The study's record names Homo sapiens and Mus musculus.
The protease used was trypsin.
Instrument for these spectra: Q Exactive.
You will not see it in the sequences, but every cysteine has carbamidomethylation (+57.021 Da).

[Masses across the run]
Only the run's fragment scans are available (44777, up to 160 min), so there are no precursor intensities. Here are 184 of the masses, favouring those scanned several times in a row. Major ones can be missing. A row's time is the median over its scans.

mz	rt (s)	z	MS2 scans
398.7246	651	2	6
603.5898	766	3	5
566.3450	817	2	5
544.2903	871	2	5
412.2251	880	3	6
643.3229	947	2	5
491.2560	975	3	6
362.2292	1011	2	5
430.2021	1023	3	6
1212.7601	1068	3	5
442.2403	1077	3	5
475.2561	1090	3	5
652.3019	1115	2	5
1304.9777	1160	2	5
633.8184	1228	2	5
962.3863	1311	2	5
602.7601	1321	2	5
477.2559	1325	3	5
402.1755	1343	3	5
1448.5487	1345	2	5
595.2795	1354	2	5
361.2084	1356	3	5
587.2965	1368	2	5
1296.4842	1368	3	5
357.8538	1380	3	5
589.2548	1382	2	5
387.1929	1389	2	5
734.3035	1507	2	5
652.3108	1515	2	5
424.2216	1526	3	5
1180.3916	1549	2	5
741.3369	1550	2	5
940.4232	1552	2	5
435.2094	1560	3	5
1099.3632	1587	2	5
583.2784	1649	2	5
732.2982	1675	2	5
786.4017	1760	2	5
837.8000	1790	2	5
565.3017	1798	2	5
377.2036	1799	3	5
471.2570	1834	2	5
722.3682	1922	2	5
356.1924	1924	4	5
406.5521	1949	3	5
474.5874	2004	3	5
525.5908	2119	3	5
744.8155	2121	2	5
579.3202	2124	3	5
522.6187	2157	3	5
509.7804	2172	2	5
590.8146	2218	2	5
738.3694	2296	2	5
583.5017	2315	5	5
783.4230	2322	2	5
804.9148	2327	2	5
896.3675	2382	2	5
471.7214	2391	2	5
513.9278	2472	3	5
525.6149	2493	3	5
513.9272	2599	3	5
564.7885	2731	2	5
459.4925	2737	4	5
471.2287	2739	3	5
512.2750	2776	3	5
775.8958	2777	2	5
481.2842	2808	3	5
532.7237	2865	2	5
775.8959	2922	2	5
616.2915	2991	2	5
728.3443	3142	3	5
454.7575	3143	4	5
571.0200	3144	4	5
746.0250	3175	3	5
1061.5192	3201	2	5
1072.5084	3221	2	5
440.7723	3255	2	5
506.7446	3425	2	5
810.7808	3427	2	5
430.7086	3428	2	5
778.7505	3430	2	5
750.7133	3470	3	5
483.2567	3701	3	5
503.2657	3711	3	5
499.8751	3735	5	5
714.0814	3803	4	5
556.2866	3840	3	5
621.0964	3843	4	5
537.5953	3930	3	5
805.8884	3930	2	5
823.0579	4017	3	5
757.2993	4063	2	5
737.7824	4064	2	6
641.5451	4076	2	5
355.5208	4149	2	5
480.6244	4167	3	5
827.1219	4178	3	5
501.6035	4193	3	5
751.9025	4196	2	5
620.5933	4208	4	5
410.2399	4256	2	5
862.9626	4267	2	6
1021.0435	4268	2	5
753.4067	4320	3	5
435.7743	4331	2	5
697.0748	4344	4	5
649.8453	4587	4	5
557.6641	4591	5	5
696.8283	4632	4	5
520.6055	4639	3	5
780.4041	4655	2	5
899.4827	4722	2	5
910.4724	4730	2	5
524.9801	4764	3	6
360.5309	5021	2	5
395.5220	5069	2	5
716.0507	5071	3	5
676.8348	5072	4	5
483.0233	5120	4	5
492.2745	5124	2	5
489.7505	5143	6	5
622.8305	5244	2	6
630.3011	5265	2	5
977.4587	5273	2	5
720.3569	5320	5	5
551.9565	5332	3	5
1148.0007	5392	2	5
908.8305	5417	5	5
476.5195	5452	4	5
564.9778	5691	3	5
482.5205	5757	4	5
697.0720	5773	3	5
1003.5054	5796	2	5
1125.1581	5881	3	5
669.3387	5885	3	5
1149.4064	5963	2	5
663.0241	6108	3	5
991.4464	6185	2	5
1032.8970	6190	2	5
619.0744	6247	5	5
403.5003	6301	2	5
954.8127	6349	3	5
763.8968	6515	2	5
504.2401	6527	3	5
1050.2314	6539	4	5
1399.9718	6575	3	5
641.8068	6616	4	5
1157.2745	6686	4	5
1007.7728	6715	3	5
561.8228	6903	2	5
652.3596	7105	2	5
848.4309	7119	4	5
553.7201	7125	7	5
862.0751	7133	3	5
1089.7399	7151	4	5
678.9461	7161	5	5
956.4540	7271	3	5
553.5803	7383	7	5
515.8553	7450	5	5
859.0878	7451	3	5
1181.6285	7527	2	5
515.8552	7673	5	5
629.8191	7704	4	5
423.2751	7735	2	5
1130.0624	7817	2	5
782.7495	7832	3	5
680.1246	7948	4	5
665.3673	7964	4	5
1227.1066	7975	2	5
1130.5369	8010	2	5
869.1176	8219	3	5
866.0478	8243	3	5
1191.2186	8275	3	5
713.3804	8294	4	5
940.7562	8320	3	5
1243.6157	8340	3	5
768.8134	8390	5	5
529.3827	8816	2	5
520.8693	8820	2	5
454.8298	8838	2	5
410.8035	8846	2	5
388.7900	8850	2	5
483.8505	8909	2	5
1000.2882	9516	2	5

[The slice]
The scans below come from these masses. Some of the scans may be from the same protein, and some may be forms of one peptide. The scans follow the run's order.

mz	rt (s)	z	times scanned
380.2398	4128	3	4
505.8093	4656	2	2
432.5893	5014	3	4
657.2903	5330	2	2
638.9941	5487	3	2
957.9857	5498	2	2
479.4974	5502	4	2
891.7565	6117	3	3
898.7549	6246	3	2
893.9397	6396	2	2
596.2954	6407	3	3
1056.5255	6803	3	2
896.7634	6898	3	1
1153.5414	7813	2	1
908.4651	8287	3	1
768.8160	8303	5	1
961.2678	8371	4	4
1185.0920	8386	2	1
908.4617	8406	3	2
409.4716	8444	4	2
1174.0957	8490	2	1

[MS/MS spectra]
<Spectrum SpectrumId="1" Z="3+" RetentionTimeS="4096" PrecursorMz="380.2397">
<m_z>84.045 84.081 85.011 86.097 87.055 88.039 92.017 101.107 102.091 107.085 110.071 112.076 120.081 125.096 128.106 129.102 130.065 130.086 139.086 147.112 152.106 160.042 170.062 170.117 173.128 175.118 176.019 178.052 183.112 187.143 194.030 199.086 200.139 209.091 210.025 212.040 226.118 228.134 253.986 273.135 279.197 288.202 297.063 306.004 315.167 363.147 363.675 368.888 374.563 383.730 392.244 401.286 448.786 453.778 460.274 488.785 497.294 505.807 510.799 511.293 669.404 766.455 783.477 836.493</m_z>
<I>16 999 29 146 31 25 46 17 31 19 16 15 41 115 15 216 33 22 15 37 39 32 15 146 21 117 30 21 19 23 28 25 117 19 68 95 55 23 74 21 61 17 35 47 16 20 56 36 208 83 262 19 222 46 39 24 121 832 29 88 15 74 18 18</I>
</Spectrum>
Top hit: KNLPERLLR
Certainty: very high, 99%
Competing matches: none in contention
Source protein: Clustered mitochondria protein homolog (Cluh, Q5SW19, Mus musculus)
Labelled peaks:
84.045	imm. E-H2O
84.081	imm. K-NH3
86.097	imm. L/I
87.055	imm. N
101.107	a1
175.118	y1
200.139	int. NL-CO
226.118	b2-NH3
228.134	int. NL
279.197	y4²⁺
288.202	y2
374.563	precursor-NH3³⁺
383.730	y6-NH3²⁺
392.244	y6²⁺
401.286	y3
448.786	y7²⁺
497.294	y8-NH3²⁺
505.807	y8²⁺
669.404	y5-NH3
766.455	y6-NH3
783.477	y6

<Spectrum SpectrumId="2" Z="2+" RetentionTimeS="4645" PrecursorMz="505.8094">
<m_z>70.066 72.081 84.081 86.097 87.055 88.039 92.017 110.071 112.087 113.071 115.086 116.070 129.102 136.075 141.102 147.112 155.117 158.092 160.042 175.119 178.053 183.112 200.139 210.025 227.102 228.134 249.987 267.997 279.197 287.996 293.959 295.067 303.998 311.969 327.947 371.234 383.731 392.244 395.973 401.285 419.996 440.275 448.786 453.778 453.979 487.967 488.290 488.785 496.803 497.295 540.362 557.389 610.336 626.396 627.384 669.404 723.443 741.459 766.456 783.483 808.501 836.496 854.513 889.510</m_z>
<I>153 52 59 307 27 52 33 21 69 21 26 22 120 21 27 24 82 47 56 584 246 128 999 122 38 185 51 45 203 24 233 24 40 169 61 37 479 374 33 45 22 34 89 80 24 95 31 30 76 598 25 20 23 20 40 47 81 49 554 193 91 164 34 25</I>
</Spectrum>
Against scan 1, the neutral mass is about 128.09 Da lighter. Recurring here: that scan's y1, y3, y4²⁺, y6, y6²⁺ and y7²⁺.
Top hit: NLPERLLR
Certainty: high, 95%
Competing matches: none in contention
Source protein: Clustered mitochondria protein homolog (Cluh, Q5SW19, Mus musculus)
Labelled peaks:
70.066	imm. P
86.097	imm. L/I
87.055	a1
112.087	imm. R-NH3
158.092	y1-NH3
175.119	y1
200.139	a2
227.102	int. PE
228.134	b2
279.197	y4²⁺
383.731	y6-NH3²⁺
392.244	y6²⁺
401.285	y3
440.275	y7-NH3²⁺
448.786	y7²⁺
496.803	precursor-H2O²⁺
497.295	precursor-NH3²⁺
540.362	y4-NH3
557.389	y4
610.336	b5
669.404	y5-NH3
766.456	y6-NH3
783.483	y6
808.501	a7
836.496	b7

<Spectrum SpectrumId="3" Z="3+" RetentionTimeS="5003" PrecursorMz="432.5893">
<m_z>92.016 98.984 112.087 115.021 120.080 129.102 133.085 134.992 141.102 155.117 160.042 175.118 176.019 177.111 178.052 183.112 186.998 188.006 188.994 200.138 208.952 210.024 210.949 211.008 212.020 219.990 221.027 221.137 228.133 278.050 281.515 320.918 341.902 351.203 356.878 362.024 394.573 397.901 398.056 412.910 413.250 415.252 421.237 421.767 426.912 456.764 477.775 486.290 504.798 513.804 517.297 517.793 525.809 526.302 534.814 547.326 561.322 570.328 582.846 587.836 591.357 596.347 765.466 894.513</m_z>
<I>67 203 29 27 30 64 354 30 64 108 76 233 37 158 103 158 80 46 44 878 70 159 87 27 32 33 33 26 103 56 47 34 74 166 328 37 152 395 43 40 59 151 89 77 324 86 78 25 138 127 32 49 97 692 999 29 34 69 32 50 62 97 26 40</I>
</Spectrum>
Compared with scan 2, this peptide measures about 285.14 Da heavier. Recurring here: that scan's b2 and y1. Moved by the same mass, divided by the ion's charge: scan 2's y4²⁺ to 421.767 (y6²⁺ here), y6²⁺ to 534.814 (y8²⁺ here), y7²⁺ to 591.357 (y9²⁺ here).
Top hit: NLPERLLRER
Certainty: very high, 98%
Competing matches: none in contention
Source protein: Clustered mitochondria protein homolog (Cluh, Q5SW19, Mus musculus)
Labelled peaks:
112.087	imm. R-NH3
175.118	y1
200.138	a2
228.133	b2
356.878	y8³⁺
394.573	y9³⁺
413.250	y6-NH3²⁺
421.767	y6²⁺
426.912	precursor-NH3³⁺
477.775	y7-NH3²⁺
486.290	y7²⁺
525.809	y8-H2O²⁺
526.302	y8-NH3²⁺
534.814	y8²⁺
561.322	b9²⁺
582.846	y9-NH3²⁺
591.357	y9²⁺
765.466	int. PERLLR

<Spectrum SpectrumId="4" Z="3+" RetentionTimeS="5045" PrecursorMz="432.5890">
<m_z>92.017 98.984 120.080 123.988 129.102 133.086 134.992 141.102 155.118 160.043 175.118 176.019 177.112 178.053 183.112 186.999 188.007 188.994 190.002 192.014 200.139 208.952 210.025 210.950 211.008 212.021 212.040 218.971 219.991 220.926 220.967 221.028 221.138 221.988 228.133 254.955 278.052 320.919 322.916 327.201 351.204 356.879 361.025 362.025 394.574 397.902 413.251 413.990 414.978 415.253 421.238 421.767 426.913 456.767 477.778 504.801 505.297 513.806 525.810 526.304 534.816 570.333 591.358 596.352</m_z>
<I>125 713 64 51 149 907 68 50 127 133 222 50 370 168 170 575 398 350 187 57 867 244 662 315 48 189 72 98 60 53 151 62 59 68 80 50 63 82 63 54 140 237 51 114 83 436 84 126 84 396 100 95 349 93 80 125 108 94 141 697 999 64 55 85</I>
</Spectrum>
The same precursor as scan 3. The peaks in common include scan 3's b2, y1, y6²⁺, y8²⁺, y8³⁺, y9²⁺ and y9³⁺.
Top hit: NLPERLLRER
Certainty: high, 90%
Competing matches: none in contention
Source protein: Clustered mitochondria protein homolog (Cluh, Q5SW19, Mus musculus)
Labelled peaks:
175.118	y1
200.139	a2
228.133	b2
356.879	y8³⁺
394.574	y9³⁺
413.251	y6-NH3²⁺
421.767	y6²⁺
426.913	precursor-NH3³⁺
477.778	y7-NH3²⁺
525.810	y8-H2O²⁺
526.304	y8-NH3²⁺
534.816	y8²⁺
591.358	y9²⁺

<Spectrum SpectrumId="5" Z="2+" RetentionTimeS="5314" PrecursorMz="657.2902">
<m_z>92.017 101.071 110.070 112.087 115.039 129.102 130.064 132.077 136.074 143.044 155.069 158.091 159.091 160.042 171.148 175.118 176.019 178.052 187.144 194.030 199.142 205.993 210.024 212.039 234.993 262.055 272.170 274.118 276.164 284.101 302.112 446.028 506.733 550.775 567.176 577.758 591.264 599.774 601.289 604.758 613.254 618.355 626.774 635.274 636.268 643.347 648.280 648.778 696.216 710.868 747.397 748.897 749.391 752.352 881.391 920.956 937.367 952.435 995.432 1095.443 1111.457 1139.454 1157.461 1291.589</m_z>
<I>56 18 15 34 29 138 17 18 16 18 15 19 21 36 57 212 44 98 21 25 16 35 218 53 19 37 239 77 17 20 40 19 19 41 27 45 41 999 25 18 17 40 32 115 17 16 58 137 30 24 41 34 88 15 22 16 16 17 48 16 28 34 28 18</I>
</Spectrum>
Top hit: DWNEELQTTR with a sodium ion in place of a proton (+21.982 Da); the site is not settled
Certainty: high, 90%
Competing matches: none in contention
Source protein: Clustered mitochondria protein homolog (Cluh, Q5SW19, Mus musculus)
Labelled peaks:
101.071	imm. Q
112.087	imm. R-NH3
158.091	y1-NH3
159.091	imm. W
175.118	y1
274.118	a2
276.164	y2
284.101	b2-H2O
302.112	b2
506.733	y8²⁺
567.176	b4
591.264	y9-NH3²⁺
599.774	y9²⁺
618.355	y5
648.280	precursor-H2O²⁺
648.778	precursor-NH3²⁺
696.216	b5
747.397	y6
881.391	y7-NH3
937.367	b7
995.432	y8-NH3
1111.457	a9
1139.454	b9

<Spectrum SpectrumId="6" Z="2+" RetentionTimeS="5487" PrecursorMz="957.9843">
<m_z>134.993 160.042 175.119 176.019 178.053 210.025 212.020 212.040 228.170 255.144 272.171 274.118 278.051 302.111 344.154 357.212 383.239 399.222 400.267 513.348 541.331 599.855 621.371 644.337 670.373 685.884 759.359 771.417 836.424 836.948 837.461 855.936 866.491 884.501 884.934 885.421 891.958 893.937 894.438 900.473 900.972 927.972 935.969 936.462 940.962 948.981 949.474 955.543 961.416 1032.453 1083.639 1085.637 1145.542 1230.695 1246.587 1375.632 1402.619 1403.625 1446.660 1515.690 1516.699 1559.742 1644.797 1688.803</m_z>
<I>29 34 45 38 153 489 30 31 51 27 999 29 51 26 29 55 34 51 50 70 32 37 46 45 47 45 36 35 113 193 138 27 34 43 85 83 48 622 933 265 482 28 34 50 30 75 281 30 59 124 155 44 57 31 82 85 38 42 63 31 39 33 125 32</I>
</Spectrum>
Top hit: DWNEELQTTRELPRK
Certainty: very high, 99%
Competing matches: none in contention
Source protein: Clustered mitochondria protein homolog (Cluh, Q5SW19, Mus musculus)
Labelled peaks:
274.118	a2
302.111	b2
383.239	y3-NH3
400.267	y3
513.348	y4
621.371	y10²⁺
685.884	y11²⁺
884.934	b14²⁺
891.958	y14-NH3²⁺
900.473	y14²⁺
900.972	y14²⁺ isotope
948.981	precursor-H2O²⁺
949.474	precursor-NH3²⁺
1402.619	b11
1403.625	b11 isotope
1515.690	b12
1516.699	b12 isotope

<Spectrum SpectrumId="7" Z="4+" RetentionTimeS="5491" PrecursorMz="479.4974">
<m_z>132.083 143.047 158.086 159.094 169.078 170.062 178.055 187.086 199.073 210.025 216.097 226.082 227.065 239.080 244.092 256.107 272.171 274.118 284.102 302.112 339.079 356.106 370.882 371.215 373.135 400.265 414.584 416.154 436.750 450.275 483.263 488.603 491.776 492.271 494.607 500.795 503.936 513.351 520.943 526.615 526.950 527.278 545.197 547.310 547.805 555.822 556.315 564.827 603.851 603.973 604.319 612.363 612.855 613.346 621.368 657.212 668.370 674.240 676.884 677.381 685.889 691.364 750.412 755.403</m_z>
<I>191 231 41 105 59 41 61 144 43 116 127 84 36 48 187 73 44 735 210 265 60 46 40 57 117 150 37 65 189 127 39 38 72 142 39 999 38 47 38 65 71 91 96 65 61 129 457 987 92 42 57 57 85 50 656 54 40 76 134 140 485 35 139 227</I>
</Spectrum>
Same neutral mass as scan 6, in a different charge state and at about the same time. The peaks in common include that scan's b2, y3, y4, y10²⁺ and y11²⁺.
Top hit: DWNEELQTTRELPRK
Certainty: very high, 99%
Competing matches: none in contention
Source protein: Clustered mitochondria protein homolog (Cluh, Q5SW19, Mus musculus)
Labelled peaks:
159.094	imm. W
216.097	int. NE-CO
226.082	int. NE-H2O
244.092	int. NE
274.118	a2
284.102	b2-H2O
302.112	b2
373.135	int. NEE
400.265	y3
414.584	y10³⁺
416.154	b3
450.275	y7²⁺
500.795	y8²⁺
513.351	y4
545.197	b4
555.822	y9-H2O²⁺
556.315	y9-NH3²⁺
564.827	y9²⁺
612.363	y10-H2O²⁺
612.855	y10-NH3²⁺
621.368	y10²⁺
657.212	b5-NH3
674.240	b5
676.884	y11-H2O²⁺
677.381	y11-NH3²⁺
685.889	y11²⁺
750.412	y12²⁺

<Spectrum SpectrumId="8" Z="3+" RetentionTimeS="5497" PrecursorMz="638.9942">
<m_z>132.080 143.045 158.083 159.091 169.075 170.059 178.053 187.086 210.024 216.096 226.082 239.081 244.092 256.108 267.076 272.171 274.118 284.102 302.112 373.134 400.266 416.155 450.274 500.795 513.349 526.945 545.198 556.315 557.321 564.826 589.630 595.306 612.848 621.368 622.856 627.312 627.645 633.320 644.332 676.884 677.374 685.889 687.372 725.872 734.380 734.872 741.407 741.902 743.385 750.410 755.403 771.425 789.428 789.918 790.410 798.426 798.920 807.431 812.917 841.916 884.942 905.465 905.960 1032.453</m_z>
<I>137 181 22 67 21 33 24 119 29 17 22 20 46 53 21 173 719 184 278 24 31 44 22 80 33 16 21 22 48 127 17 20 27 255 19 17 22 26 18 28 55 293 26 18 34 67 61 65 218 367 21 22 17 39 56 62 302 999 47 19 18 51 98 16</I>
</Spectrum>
Same neutral mass as scan 7, at another charge and at about the same time. The peaks in common include scan 7's y3, y4, y7²⁺, y8²⁺, y9²⁺, y10²⁺, y11²⁺ and y12²⁺.
Top hit: DWNEELQTTRELPRK
Certainty: very high, 99%
Competing matches: none in contention
Source protein: Clustered mitochondria protein homolog (Cluh, Q5SW19, Mus musculus)
Labelled peaks:
159.091	imm. W
216.096	int. NE-CO
226.082	int. NE-H2O
244.092	int. NE
274.118	a2
284.102	b2-H2O
302.112	b2
373.134	int. NEE
400.266	y3
416.155	b3
450.274	y7²⁺
500.795	y8²⁺
513.349	y4
545.198	b4
556.315	y9-NH3²⁺
564.826	y9²⁺
621.368	y10²⁺
633.320	precursor-NH3³⁺
676.884	y11-H2O²⁺
677.374	y11-NH3²⁺
685.889	y11²⁺
741.407	y12-H2O²⁺
741.902	y12-NH3²⁺
750.410	y12²⁺
798.426	y13-H2O²⁺
798.920	y13-NH3²⁺
807.431	y13²⁺

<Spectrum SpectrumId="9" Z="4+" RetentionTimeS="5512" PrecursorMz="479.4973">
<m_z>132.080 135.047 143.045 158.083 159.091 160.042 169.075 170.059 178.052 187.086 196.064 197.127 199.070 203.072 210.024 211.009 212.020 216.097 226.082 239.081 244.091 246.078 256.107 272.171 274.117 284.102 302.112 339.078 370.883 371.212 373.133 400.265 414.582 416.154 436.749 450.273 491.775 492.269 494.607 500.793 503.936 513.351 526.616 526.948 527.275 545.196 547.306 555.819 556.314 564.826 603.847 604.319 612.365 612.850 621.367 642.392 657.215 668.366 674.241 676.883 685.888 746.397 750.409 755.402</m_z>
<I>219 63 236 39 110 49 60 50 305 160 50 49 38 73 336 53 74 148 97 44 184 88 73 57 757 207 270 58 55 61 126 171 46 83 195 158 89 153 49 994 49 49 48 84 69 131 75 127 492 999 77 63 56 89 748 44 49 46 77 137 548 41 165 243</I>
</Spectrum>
The same precursor as scan 7 and at about the same time. Shared peaks include that scan's y4, y7²⁺, y8²⁺, y9²⁺, y10²⁺, y10³⁺, y11²⁺ and y12²⁺.
Top hit: DWNEELQTTRELPRK
Certainty: very high, 99%
Competing matches: none in contention
Source protein: Clustered mitochondria protein homolog (Cluh, Q5SW19, Mus musculus)
Labelled peaks:
159.091	imm. W
216.097	int. NE-CO
226.082	int. NE-H2O
244.091	int. NE
274.117	a2
284.102	b2-H2O
302.112	b2
373.133	int. NEE
400.265	y3
414.582	y10³⁺
416.154	b3
450.273	y7²⁺
500.793	y8²⁺
513.351	y4
545.196	b4
555.819	y9-H2O²⁺
556.314	y9-NH3²⁺
564.826	y9²⁺
612.365	y10-H2O²⁺
612.850	y10-NH3²⁺
621.367	y10²⁺
642.392	y5
657.215	b5-NH3
674.241	b5
676.883	y11-H2O²⁺
685.888	y11²⁺
750.409	y12²⁺

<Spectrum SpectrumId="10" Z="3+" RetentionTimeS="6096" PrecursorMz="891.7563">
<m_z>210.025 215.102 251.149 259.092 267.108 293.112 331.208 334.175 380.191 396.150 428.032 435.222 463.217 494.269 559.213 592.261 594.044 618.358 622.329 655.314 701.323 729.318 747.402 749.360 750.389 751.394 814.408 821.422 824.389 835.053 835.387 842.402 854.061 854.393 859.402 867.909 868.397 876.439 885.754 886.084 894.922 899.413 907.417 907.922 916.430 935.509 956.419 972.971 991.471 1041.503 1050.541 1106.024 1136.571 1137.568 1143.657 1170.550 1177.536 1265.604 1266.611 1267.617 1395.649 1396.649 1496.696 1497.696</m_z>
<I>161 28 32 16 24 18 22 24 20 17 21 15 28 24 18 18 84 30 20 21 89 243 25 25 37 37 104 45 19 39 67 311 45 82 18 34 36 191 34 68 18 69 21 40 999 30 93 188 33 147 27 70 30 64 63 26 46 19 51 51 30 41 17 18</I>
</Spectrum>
Top hit: LGYEEHIPGQTRDWN(deam)EELQTTR
Certainty: very high, 98%
Competing matches: none in contention
Source protein: Clustered mitochondria protein homolog (Cluh, Q5SW19, Mus musculus)
Labelled peaks:
251.149	int. HI
259.092	int. EE
267.108	int. EH
293.112	int. YE
334.175	b3
380.191	int. EHI
396.150	int. EEH
435.222	a4
463.217	b4
559.213	int. YEEH
592.261	b5
618.358	y5
655.314	int. PGQTRD
701.323	a6
729.318	b6
747.402	y6
814.408	a7
824.389	b7-H2O
835.053	y20³⁺
835.387	y20³⁺ isotope
842.402	b7
854.061	y21³⁺
854.393	y21³⁺ isotope
859.402	y7-NH3
867.909	y14²⁺
876.439	y7
885.754	precursor-H2O³⁺
886.084	precursor-NH3³⁺
899.413	b15²⁺
907.417	y15-H2O²⁺
907.922	y15-NH3²⁺
916.430	y15²⁺
972.971	y16²⁺
991.471	y8
1041.503	y17²⁺
1106.024	y18²⁺
1170.550	y19²⁺
1177.536	y9
1496.696	b13
1497.696	b13 isotope

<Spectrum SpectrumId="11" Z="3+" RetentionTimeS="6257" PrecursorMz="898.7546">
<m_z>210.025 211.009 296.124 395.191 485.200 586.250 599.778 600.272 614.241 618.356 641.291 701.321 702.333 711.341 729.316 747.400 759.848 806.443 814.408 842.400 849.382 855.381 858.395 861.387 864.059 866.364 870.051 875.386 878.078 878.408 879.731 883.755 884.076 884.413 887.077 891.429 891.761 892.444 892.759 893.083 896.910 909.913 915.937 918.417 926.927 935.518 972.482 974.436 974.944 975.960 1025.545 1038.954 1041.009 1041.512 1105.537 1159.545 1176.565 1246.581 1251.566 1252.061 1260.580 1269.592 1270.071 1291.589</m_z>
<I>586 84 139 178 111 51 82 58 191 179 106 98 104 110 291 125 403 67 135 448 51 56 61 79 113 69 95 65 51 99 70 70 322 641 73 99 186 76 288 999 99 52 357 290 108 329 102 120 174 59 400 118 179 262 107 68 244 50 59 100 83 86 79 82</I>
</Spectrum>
Compared with scan 10, the neutral mass is about 20.99 Da heavier. Recurring here: scan 10's y5 and y6. Shifted by that mass, divided by the ion's charge: scan 10's b15²⁺ to 909.913.
Top hit: LGYEEHIPGQTRDWNEELQTTR + a sodium ion in place of a proton (+21.982 Da) (site open)
Certainty: high, 90%
Competing matches: none in contention
Source protein: Clustered mitochondria protein homolog (Cluh, Q5SW19, Mus musculus)
Labelled peaks:
485.200	b4
586.250	a5
614.241	b5
618.356	y5
702.333	b12²⁺
747.400	y6
759.848	b13²⁺
892.759	precursor-H2O³⁺
893.083	precursor-NH3³⁺
909.913	b15²⁺
915.937	y15²⁺
972.482	y16²⁺
974.436	b16²⁺
974.944	b16²⁺ isotope
1038.954	b17²⁺
1041.009	y17²⁺
1041.512	y17²⁺ isotope
1105.537	y18²⁺
1176.565	y9
1251.566	b21-H2O²⁺
1252.061	b21-NH3²⁺
1260.580	b21²⁺
1291.589	y10

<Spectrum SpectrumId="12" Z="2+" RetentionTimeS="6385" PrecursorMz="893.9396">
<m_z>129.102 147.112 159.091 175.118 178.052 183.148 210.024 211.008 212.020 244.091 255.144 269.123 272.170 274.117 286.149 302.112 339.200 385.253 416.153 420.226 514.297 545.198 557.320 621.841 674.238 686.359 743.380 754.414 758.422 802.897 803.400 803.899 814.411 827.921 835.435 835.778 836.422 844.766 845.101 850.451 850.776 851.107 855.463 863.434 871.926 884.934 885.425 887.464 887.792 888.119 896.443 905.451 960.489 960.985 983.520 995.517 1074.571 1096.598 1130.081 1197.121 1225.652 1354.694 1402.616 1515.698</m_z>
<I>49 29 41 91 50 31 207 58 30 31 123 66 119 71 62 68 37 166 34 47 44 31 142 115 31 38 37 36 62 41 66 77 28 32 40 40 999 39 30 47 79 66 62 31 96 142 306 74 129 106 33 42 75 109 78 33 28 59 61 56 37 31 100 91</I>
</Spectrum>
Relative to scan 6, the neutral mass is about 128.09 Da lighter. The peaks in common include scan 6's b2, b11 and b12. Moved by the same mass, divided by the ion's charge: that scan's y3 to 272.170 (y2 here), y4 to 385.253 (y3 here), y10²⁺ to 557.320 (y9²⁺ here), y11²⁺ to 621.841 (y10²⁺ here), y14²⁺ to 836.422 (y13²⁺ here).
Top hit: DWNEELQTTRELPR
Certainty: very high, 99%
Competing matches: none in contention
Source protein: Clustered mitochondria protein homolog (Cluh, Q5SW19, Mus musculus)
Labelled peaks:
159.091	imm. W
175.118	y1
244.091	int. NE
255.144	y2-NH3
272.170	y2
274.117	a2
286.149	int. RE
302.112	b2
385.253	y3
416.153	b3
514.297	y4
545.198	b4
557.320	y9²⁺
621.841	y10²⁺
674.238	b5
686.359	y11²⁺
743.380	y12²⁺
754.414	y6-NH3
836.422	y13²⁺
855.463	y7-NH3
884.934	precursor-H2O²⁺
885.425	precursor-NH3²⁺
983.520	y8-NH3
1096.598	y9-NH3
1225.652	y10-NH3
1354.694	y11-NH3
1402.616	b11
1515.698	b12

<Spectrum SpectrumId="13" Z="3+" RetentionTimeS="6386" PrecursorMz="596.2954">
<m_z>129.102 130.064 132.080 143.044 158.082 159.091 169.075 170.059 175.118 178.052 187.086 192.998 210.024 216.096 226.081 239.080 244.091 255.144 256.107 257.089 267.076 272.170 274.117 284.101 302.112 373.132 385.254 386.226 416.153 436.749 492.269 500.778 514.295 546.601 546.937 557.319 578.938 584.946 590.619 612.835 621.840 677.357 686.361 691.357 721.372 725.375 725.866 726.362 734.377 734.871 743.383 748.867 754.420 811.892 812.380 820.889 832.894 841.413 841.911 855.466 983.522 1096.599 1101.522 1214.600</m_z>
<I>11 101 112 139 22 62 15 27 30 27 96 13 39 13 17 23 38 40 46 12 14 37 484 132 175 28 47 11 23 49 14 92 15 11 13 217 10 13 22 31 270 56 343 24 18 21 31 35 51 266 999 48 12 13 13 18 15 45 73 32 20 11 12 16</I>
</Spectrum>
Same neutral mass as scan 12, in a different charge state and at about the same time. Shared peaks include scan 12's y1, y2, y3, y4, y9²⁺, y10²⁺, y11²⁺ and y12²⁺.
Top hit: DWNEELQTTRELPR
Certainty: very high, 99%
Competing matches: none in contention
Source protein: Clustered mitochondria protein homolog (Cluh, Q5SW19, Mus musculus)
Labelled peaks:
159.091	imm. W
175.118	y1
216.096	int. NE-CO
226.081	int. NE-H2O
244.091	int. NE
255.144	y2-NH3
272.170	y2
274.117	a2
284.101	b2-H2O
302.112	b2
373.132	int. NEE
385.254	y3
386.226	y6²⁺
416.153	b3
436.749	y7²⁺
492.269	y8-NH3²⁺
500.778	y8²⁺
514.295	y4
557.319	y9²⁺
590.619	precursor-NH3³⁺
612.835	y10-H2O²⁺
621.840	y10²⁺
677.357	y11-H2O²⁺
686.361	y11²⁺
734.377	y12-H2O²⁺
734.871	y12-NH3²⁺
743.383	y12²⁺
754.420	y6-NH3
855.466	y7-NH3
983.522	y8-NH3
1096.599	y9-NH3

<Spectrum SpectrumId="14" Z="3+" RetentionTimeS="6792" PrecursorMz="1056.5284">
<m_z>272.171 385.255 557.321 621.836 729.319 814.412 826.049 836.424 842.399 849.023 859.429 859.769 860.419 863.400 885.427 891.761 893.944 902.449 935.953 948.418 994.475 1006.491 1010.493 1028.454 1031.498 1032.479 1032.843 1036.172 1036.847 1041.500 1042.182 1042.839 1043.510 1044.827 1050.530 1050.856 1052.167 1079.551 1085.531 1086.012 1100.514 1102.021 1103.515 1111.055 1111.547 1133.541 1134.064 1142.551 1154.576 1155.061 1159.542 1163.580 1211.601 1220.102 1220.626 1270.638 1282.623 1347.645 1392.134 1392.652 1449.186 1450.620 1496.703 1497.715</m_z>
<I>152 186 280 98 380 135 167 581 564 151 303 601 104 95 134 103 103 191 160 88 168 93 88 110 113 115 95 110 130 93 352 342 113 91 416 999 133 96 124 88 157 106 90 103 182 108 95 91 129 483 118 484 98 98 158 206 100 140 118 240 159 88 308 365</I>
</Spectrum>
Compared with scan 12, this peptide measures about 1380.70 Da heavier. The peaks in common include that scan's y2, y3, y9²⁺, y10²⁺ and y13²⁺.
Top hit: LGYEEHIPGQTRDWNEELQTTRELPR
Certainty: high, 90%
Competing matches: none in contention
Source protein: Clustered mitochondria protein homolog (Cluh, Q5SW19, Mus musculus)
Labelled peaks:
272.171	y2
385.255	y3
557.321	y9²⁺
621.836	y10²⁺
729.319	b6
836.424	y13²⁺
842.399	b7
885.427	y14-NH3²⁺
893.944	y14²⁺
1050.530	precursor-H2O³⁺
1050.856	precursor-NH3³⁺
1154.576	y19-H2O²⁺
1155.061	y19-NH3²⁺
1163.580	y19²⁺
1211.601	y20-NH3²⁺
1220.102	y20²⁺
1392.134	b23²⁺
1496.703	b13
1497.715	b13 isotope

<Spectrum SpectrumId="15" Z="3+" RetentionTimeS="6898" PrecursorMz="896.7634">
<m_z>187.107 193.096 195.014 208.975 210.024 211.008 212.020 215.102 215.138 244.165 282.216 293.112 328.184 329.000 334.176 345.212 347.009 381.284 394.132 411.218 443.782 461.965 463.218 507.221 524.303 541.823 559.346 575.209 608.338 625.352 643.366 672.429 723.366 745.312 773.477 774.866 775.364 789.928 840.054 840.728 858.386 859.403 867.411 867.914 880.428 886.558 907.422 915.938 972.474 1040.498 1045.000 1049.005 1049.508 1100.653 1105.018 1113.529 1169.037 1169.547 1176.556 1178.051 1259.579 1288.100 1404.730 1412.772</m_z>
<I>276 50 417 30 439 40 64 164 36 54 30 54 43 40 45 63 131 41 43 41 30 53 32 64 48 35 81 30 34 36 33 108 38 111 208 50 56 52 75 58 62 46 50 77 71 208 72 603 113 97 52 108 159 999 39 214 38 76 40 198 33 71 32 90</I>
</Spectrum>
Top hit: LGYEEH(ox)IPGQTRDWNEELQTTR
Certainty: low, 40%
Competing matches: none in contention
Source protein: Clustered mitochondria protein homolog (Cluh, Q5SW19, Mus musculus), if the peptide is right
Labelled peaks:
334.176	b3
463.218	b4
575.209	int. YEEH(ox)
745.312	b6
774.866	y12²⁺
775.364	y12²⁺ isotope
840.054	y20³⁺
858.386	b7
859.403	y7-NH3
867.411	y14²⁺
867.914	y14²⁺ isotope
907.422	y15-NH3²⁺
915.938	y15²⁺
972.474	y16²⁺
1040.498	y17-NH3²⁺
1049.005	y17²⁺
1049.508	y17²⁺ isotope
1105.018	y18-NH3²⁺
1113.529	y18²⁺
1169.037	y19-H2O²⁺
1169.547	y19-NH3²⁺
1176.556	y9
1178.051	y19²⁺
1259.579	y20²⁺
1288.100	y21²⁺

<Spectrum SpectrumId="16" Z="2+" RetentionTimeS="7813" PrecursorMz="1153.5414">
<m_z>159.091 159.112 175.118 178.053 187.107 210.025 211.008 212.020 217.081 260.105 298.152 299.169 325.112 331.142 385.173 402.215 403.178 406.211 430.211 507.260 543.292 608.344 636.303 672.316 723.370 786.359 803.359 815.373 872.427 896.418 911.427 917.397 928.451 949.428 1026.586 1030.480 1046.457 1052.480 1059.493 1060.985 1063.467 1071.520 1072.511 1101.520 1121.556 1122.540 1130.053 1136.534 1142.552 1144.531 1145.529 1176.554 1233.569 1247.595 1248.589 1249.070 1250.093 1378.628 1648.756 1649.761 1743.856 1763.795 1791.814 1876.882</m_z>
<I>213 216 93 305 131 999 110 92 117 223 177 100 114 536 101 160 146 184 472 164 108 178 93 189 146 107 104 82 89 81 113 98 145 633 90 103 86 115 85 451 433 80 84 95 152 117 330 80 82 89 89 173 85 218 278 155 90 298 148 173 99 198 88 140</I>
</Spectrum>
Top hit: GAMAVIDGNVMAINPSEETKMQ
Certainty: very high, 99%
Competing matches: none in contention
Source protein: Clustered mitochondria protein homolog (Cluh, Q5SW19, Mus musculus)
Labelled peaks:
217.081	int. SE
260.105	b3
299.169	int. AIN
331.142	b4
402.215	a5
406.211	y3
430.211	b5
507.260	y4
543.292	b6
636.303	y5
672.316	int. PSEETK
911.427	b10-NH3
928.451	b10
949.428	y8
1046.457	y9-NH3
1059.493	b11
1063.467	y9
1144.531	precursor-H2O²⁺
1176.554	y10
1247.595	y11
1248.589	y11 isotope
1378.628	y12
1648.756	y15
1649.761	y15 isotope
1763.795	y16
1876.882	y17

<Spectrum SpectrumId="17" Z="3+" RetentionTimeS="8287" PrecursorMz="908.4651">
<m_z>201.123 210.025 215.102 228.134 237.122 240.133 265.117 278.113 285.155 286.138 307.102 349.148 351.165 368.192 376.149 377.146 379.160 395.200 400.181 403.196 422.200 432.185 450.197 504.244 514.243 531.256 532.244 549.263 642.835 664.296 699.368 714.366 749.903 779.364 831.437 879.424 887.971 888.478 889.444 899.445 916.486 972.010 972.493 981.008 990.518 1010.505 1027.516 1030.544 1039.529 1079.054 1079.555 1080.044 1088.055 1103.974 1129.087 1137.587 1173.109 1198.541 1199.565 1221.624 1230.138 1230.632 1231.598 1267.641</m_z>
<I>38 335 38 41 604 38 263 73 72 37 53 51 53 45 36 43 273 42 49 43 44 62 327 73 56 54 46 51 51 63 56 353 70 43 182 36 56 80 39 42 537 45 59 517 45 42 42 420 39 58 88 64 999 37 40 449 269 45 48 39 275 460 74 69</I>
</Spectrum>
Top hit: TYNAVDVEGLYTLGTVVVDYRGYR
Certainty: very high, 99%
Competing matches: none in contention
Source protein: Clustered mitochondria protein homolog (Cluh, Q5SW19, Mus musculus)
Labelled peaks:
201.123	int. TV
215.102	int. VD
237.122	a2
265.117	b2
278.113	int. YN
285.155	int. NAV
286.138	int. AVD
349.148	int. YNA
351.165	a3
379.160	b3
395.200	y3
400.181	int. NAVD
422.200	a4
432.185	b4-H2O
450.197	b4
531.256	b5-H2O
532.244	b5-NH3
549.263	b5
642.835	y11²⁺
664.296	b6
699.368	y12²⁺
714.366	y5
749.903	y13²⁺
831.437	y14²⁺
887.971	y15²⁺
888.478	y15²⁺ isotope
916.486	y16²⁺
972.010	y17-H2O²⁺
972.493	y17-NH3²⁺
981.008	y17²⁺
1010.505	y8-NH3
1027.516	y8
1030.544	y18²⁺
1079.054	y19-H2O²⁺
1079.555	y19-NH3²⁺
1088.055	y19²⁺
1129.087	y20-NH3²⁺
1137.587	y20²⁺
1173.109	y21²⁺
1221.624	y22-NH3²⁺
1230.138	y22²⁺
1230.632	y22²⁺ isotope
1267.641	y11-NH3

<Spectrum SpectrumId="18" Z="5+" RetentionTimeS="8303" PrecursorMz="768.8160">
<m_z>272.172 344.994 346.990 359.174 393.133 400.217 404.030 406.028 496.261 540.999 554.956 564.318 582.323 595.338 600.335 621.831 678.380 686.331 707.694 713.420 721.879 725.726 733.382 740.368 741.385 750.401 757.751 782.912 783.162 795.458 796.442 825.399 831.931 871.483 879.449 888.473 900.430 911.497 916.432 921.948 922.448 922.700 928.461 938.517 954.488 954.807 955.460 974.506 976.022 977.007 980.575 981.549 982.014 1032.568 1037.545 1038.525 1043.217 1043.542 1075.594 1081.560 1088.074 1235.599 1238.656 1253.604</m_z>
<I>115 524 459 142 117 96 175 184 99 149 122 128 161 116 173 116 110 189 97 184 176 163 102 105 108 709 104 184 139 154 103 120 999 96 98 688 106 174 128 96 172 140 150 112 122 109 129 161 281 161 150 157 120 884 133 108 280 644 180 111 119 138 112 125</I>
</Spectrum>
Top hit: VTAQSIIPGILERDQEQSVIYGSIDFGKTVVSHPR
Certainty: high, 90%
Competing matches: none in contention
Source protein: Clustered mitochondria protein homolog (Cluh, Q5SW19, Mus musculus)
Labelled peaks:
272.172	y2
400.217	b4
496.261	y4
554.956	y15³⁺
564.318	y10²⁺
582.323	b6-H2O
595.338	y5
600.335	b6
621.831	y11²⁺
678.380	y12²⁺
713.420	b7
750.401	y14²⁺
831.931	y15²⁺
888.473	y16²⁺
974.506	b18-H2O²⁺
980.575	b10
1043.217	y28³⁺
1043.542	y28³⁺ isotope

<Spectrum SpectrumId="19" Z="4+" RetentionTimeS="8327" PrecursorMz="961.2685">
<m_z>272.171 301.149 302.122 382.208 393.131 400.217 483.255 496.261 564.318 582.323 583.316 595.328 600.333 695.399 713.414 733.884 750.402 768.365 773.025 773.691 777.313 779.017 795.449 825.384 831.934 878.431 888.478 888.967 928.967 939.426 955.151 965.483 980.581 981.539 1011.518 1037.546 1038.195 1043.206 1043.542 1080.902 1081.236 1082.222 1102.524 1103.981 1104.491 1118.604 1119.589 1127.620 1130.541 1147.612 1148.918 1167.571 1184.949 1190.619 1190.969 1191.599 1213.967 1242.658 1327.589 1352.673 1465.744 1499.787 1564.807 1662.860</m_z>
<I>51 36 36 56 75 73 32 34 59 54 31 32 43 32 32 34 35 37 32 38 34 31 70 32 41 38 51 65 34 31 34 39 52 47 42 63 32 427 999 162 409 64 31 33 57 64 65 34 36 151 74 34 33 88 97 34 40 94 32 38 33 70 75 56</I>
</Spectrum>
Top hit: VTAQSIIPGILERDQEQSVIYGSIDFGKTVVSHPR as its M+2 isotope
Certainty: moderate, 80%
Competing matches: none in contention
Source protein: Clustered mitochondria protein homolog (Cluh, Q5SW19, Mus musculus), if the peptide is right
Labelled peaks:
272.171	y2
301.149	int. TAQ
382.208	b4-H2O
400.217	b4
496.261	y4
564.318	y10²⁺
582.323	b6-H2O
583.316	b6-NH3
595.328	y5
600.333	b6
695.399	b7-H2O
713.414	b7
750.402	y14²⁺
795.449	y7
831.934	y15²⁺
888.478	y16²⁺
980.581	b10
981.539	y18²⁺
1043.206	y28³⁺
1043.542	y28³⁺ isotope
1080.902	y29³⁺
1081.236	y29³⁺ isotope
1118.604	y30³⁺
1127.620	y10
1147.612	y31³⁺
1190.619	b22-H2O²⁺
1213.967	y33³⁺
1242.658	y11
1499.787	y14
1564.807	b29-H2O²⁺
1662.860	y15

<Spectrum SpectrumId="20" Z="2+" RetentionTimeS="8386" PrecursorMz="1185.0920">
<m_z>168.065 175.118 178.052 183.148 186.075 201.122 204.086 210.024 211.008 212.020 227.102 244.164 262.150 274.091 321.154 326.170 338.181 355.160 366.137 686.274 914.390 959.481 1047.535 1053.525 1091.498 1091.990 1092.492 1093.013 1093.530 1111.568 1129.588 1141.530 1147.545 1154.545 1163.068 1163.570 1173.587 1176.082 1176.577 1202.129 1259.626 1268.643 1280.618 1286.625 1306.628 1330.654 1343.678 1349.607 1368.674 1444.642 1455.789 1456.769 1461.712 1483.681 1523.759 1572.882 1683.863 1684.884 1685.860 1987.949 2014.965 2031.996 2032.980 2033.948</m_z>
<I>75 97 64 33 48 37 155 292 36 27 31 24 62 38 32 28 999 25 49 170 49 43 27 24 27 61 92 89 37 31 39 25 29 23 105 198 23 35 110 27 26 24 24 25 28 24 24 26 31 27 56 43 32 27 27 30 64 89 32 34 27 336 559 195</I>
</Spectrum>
Top hit: no confident match

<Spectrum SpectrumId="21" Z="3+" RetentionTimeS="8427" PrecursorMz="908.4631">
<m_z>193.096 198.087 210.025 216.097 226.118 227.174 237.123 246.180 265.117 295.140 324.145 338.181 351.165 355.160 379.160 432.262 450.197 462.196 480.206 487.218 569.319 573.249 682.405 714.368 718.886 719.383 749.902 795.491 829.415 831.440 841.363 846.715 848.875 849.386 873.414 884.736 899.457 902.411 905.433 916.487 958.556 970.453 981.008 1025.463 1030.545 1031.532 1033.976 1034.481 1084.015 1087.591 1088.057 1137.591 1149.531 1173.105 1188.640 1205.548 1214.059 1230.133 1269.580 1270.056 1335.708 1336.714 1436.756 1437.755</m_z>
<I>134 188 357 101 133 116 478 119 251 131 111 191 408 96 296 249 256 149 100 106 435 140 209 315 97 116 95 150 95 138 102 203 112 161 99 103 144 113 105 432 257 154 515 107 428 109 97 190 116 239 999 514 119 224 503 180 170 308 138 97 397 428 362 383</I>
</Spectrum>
Same precursor as scan 17, but 2 min later. Recurring here: that scan's y14²⁺, y16²⁺, y17²⁺, y18²⁺, y19²⁺, y20²⁺, y21²⁺ and y22²⁺.
Top hit: TYNAVDVEGLYTLGTVVVDYRGYR
Certainty: high, 90%
Competing matches: none in contention
Source protein: Clustered mitochondria protein homolog (Cluh, Q5SW19, Mus musculus)
Labelled peaks:
237.123	a2
265.117	b2
338.181	y2
351.165	a3
379.160	b3
450.197	b4
714.368	y5
749.902	y13²⁺
831.440	y14²⁺
916.487	y16²⁺
981.008	y17²⁺
1030.545	y18²⁺
1088.057	y19²⁺
1137.591	y20²⁺
1173.105	y21²⁺
1230.133	y22²⁺

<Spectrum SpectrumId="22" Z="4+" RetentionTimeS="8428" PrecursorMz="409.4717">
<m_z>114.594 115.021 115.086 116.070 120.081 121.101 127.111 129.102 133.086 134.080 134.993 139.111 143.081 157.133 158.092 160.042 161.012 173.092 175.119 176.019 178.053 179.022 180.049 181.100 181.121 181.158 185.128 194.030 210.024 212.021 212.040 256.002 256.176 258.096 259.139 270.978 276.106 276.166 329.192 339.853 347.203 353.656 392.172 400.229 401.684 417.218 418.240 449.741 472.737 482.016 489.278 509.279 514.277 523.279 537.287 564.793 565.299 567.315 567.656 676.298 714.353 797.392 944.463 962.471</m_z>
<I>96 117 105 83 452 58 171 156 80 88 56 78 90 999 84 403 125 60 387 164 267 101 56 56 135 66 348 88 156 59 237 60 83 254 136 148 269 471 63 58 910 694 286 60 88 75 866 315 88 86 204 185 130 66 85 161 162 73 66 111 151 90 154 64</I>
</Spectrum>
Top hit: AIFKVHSDFTAAATR
Certainty: very high, 99%
Competing matches: none in contention
Source protein: Clustered mitochondria protein homolog (Cluh, Q5SW19, Mus musculus)
Labelled peaks:
115.086	int. AA-CO
120.081	imm. F
143.081	int. AA
157.133	a2
158.092	y1-NH3
173.092	int. TA
175.119	y1
185.128	b2
259.139	y2-NH3
276.166	y2
329.192	y3-H2O
347.203	y3
400.229	y4-H2O
418.240	y4
449.741	b8²⁺
489.278	y5
523.279	b9²⁺
564.793	b10-H2O²⁺
565.299	b10-H2O²⁺ isotope

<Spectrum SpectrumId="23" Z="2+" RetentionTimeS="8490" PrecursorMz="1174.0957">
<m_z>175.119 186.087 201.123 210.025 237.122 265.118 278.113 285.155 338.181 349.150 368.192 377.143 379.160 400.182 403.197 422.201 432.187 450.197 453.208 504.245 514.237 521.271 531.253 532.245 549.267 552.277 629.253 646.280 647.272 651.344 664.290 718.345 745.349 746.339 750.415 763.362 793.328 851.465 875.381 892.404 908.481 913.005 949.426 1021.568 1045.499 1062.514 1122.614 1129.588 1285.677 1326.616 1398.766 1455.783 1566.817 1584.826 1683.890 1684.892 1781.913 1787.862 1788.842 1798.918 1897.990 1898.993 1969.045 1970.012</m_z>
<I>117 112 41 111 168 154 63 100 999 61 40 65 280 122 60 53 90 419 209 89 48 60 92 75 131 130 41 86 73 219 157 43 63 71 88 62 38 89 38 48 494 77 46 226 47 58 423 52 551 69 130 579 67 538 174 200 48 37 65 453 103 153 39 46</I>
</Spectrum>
Against scan 21, the neutral mass is about 376.19 Da lighter. Shared peaks include scan 21's b2, b3, b4 and y2.
Top hit: TYNAVDVEGLYTLGTVVVDYR
Certainty: very high, 99%
Competing matches: none in contention
Source protein: Clustered mitochondria protein homolog (Cluh, Q5SW19, Mus musculus)
Labelled peaks:
175.119	y1
186.087	int. NA
201.123	int. TV
237.122	a2
265.118	b2
278.113	int. YN
285.155	int. NAV
338.181	y2
349.150	int. YNA
379.160	b3
400.182	int. NAVD
422.201	a4
432.187	b4-H2O
450.197	b4
453.208	y3
521.271	a5
531.253	b5-H2O
532.245	b5-NH3
549.267	b5
552.277	y4
646.280	b6-H2O
647.272	b6-NH3
651.344	y5
664.290	b6
745.349	b7-H2O
746.339	b7-NH3
750.415	y6
763.362	b7
851.465	y7
875.381	b8-NH3
892.404	b8
908.481	y8
949.426	b9
1021.568	y9
1062.514	b10
1122.614	y10
1285.677	y11
1326.616	b12
1398.766	y12
1455.783	y13
1566.817	y14-H2O
1584.826	y14
1683.890	y15
1684.892	y15 isotope
1798.918	y16
1897.990	y17
1898.993	y17 isotope

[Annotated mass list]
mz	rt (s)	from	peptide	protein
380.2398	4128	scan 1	KNLPERLLR	Cluh
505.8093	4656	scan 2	NLPERLLR	Cluh
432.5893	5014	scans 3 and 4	NLPERLLRER	Cluh
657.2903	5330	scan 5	DWNEELQTTR and a sodium ion in place of a proton (+21.982 Da), position not fixed by the fragments	Cluh
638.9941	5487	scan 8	DWNEELQTTRELPRK	Cluh
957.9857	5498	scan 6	DWNEELQTTRELPRK	Cluh
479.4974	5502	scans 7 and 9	DWNEELQTTRELPRK	Cluh
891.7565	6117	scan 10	LGYEEHIPGQTRDWN(deam)EELQTTR	Cluh
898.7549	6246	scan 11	LGYEEHIPGQTRDWNEELQTTR + a sodium ion in place of a proton (+21.982 Da) (site open)	Cluh
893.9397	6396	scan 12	DWNEELQTTRELPR	Cluh
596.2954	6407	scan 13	DWNEELQTTRELPR	Cluh
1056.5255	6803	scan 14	LGYEEHIPGQTRDWNEELQTTRELPR	Cluh
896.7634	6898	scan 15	LGYEEH(ox)IPGQTRDWNEELQTTR (only a guess)	Cluh, if the peptide is right
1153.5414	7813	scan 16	GAMAVIDGNVMAINPSEETKMQ	Cluh
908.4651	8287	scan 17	TYNAVDVEGLYTLGTVVVDYRGYR	Cluh
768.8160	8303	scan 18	VTAQSIIPGILERDQEQSVIYGSIDFGKTVVSHPR	Cluh
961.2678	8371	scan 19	VTAQSIIPGILERDQEQSVIYGSIDFGKTVVSHPR as its M+2 isotope (uncertain)	Cluh, if the peptide is right
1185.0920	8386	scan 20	unknown	-
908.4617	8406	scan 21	TYNAVDVEGLYTLGTVVVDYRGYR	Cluh
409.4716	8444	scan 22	AIFKVHSDFTAAATR	Cluh
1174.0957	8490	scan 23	TYNAVDVEGLYTLGTVVVDYR	Cluh

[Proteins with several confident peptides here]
- Scans 1, 2, 3, 4, 5, 6, 7, 8, 9, 10, 11, 12, 13, 14, 16, 17, 18, 21, 22 and 23: 13 peptides of Clustered mitochondria protein homolog (Cluh, Q5SW19, Mus musculus). These scans cover residues 344-417 and 458-516 of its 1315 residues. Scans 15 and 19 may belong here too.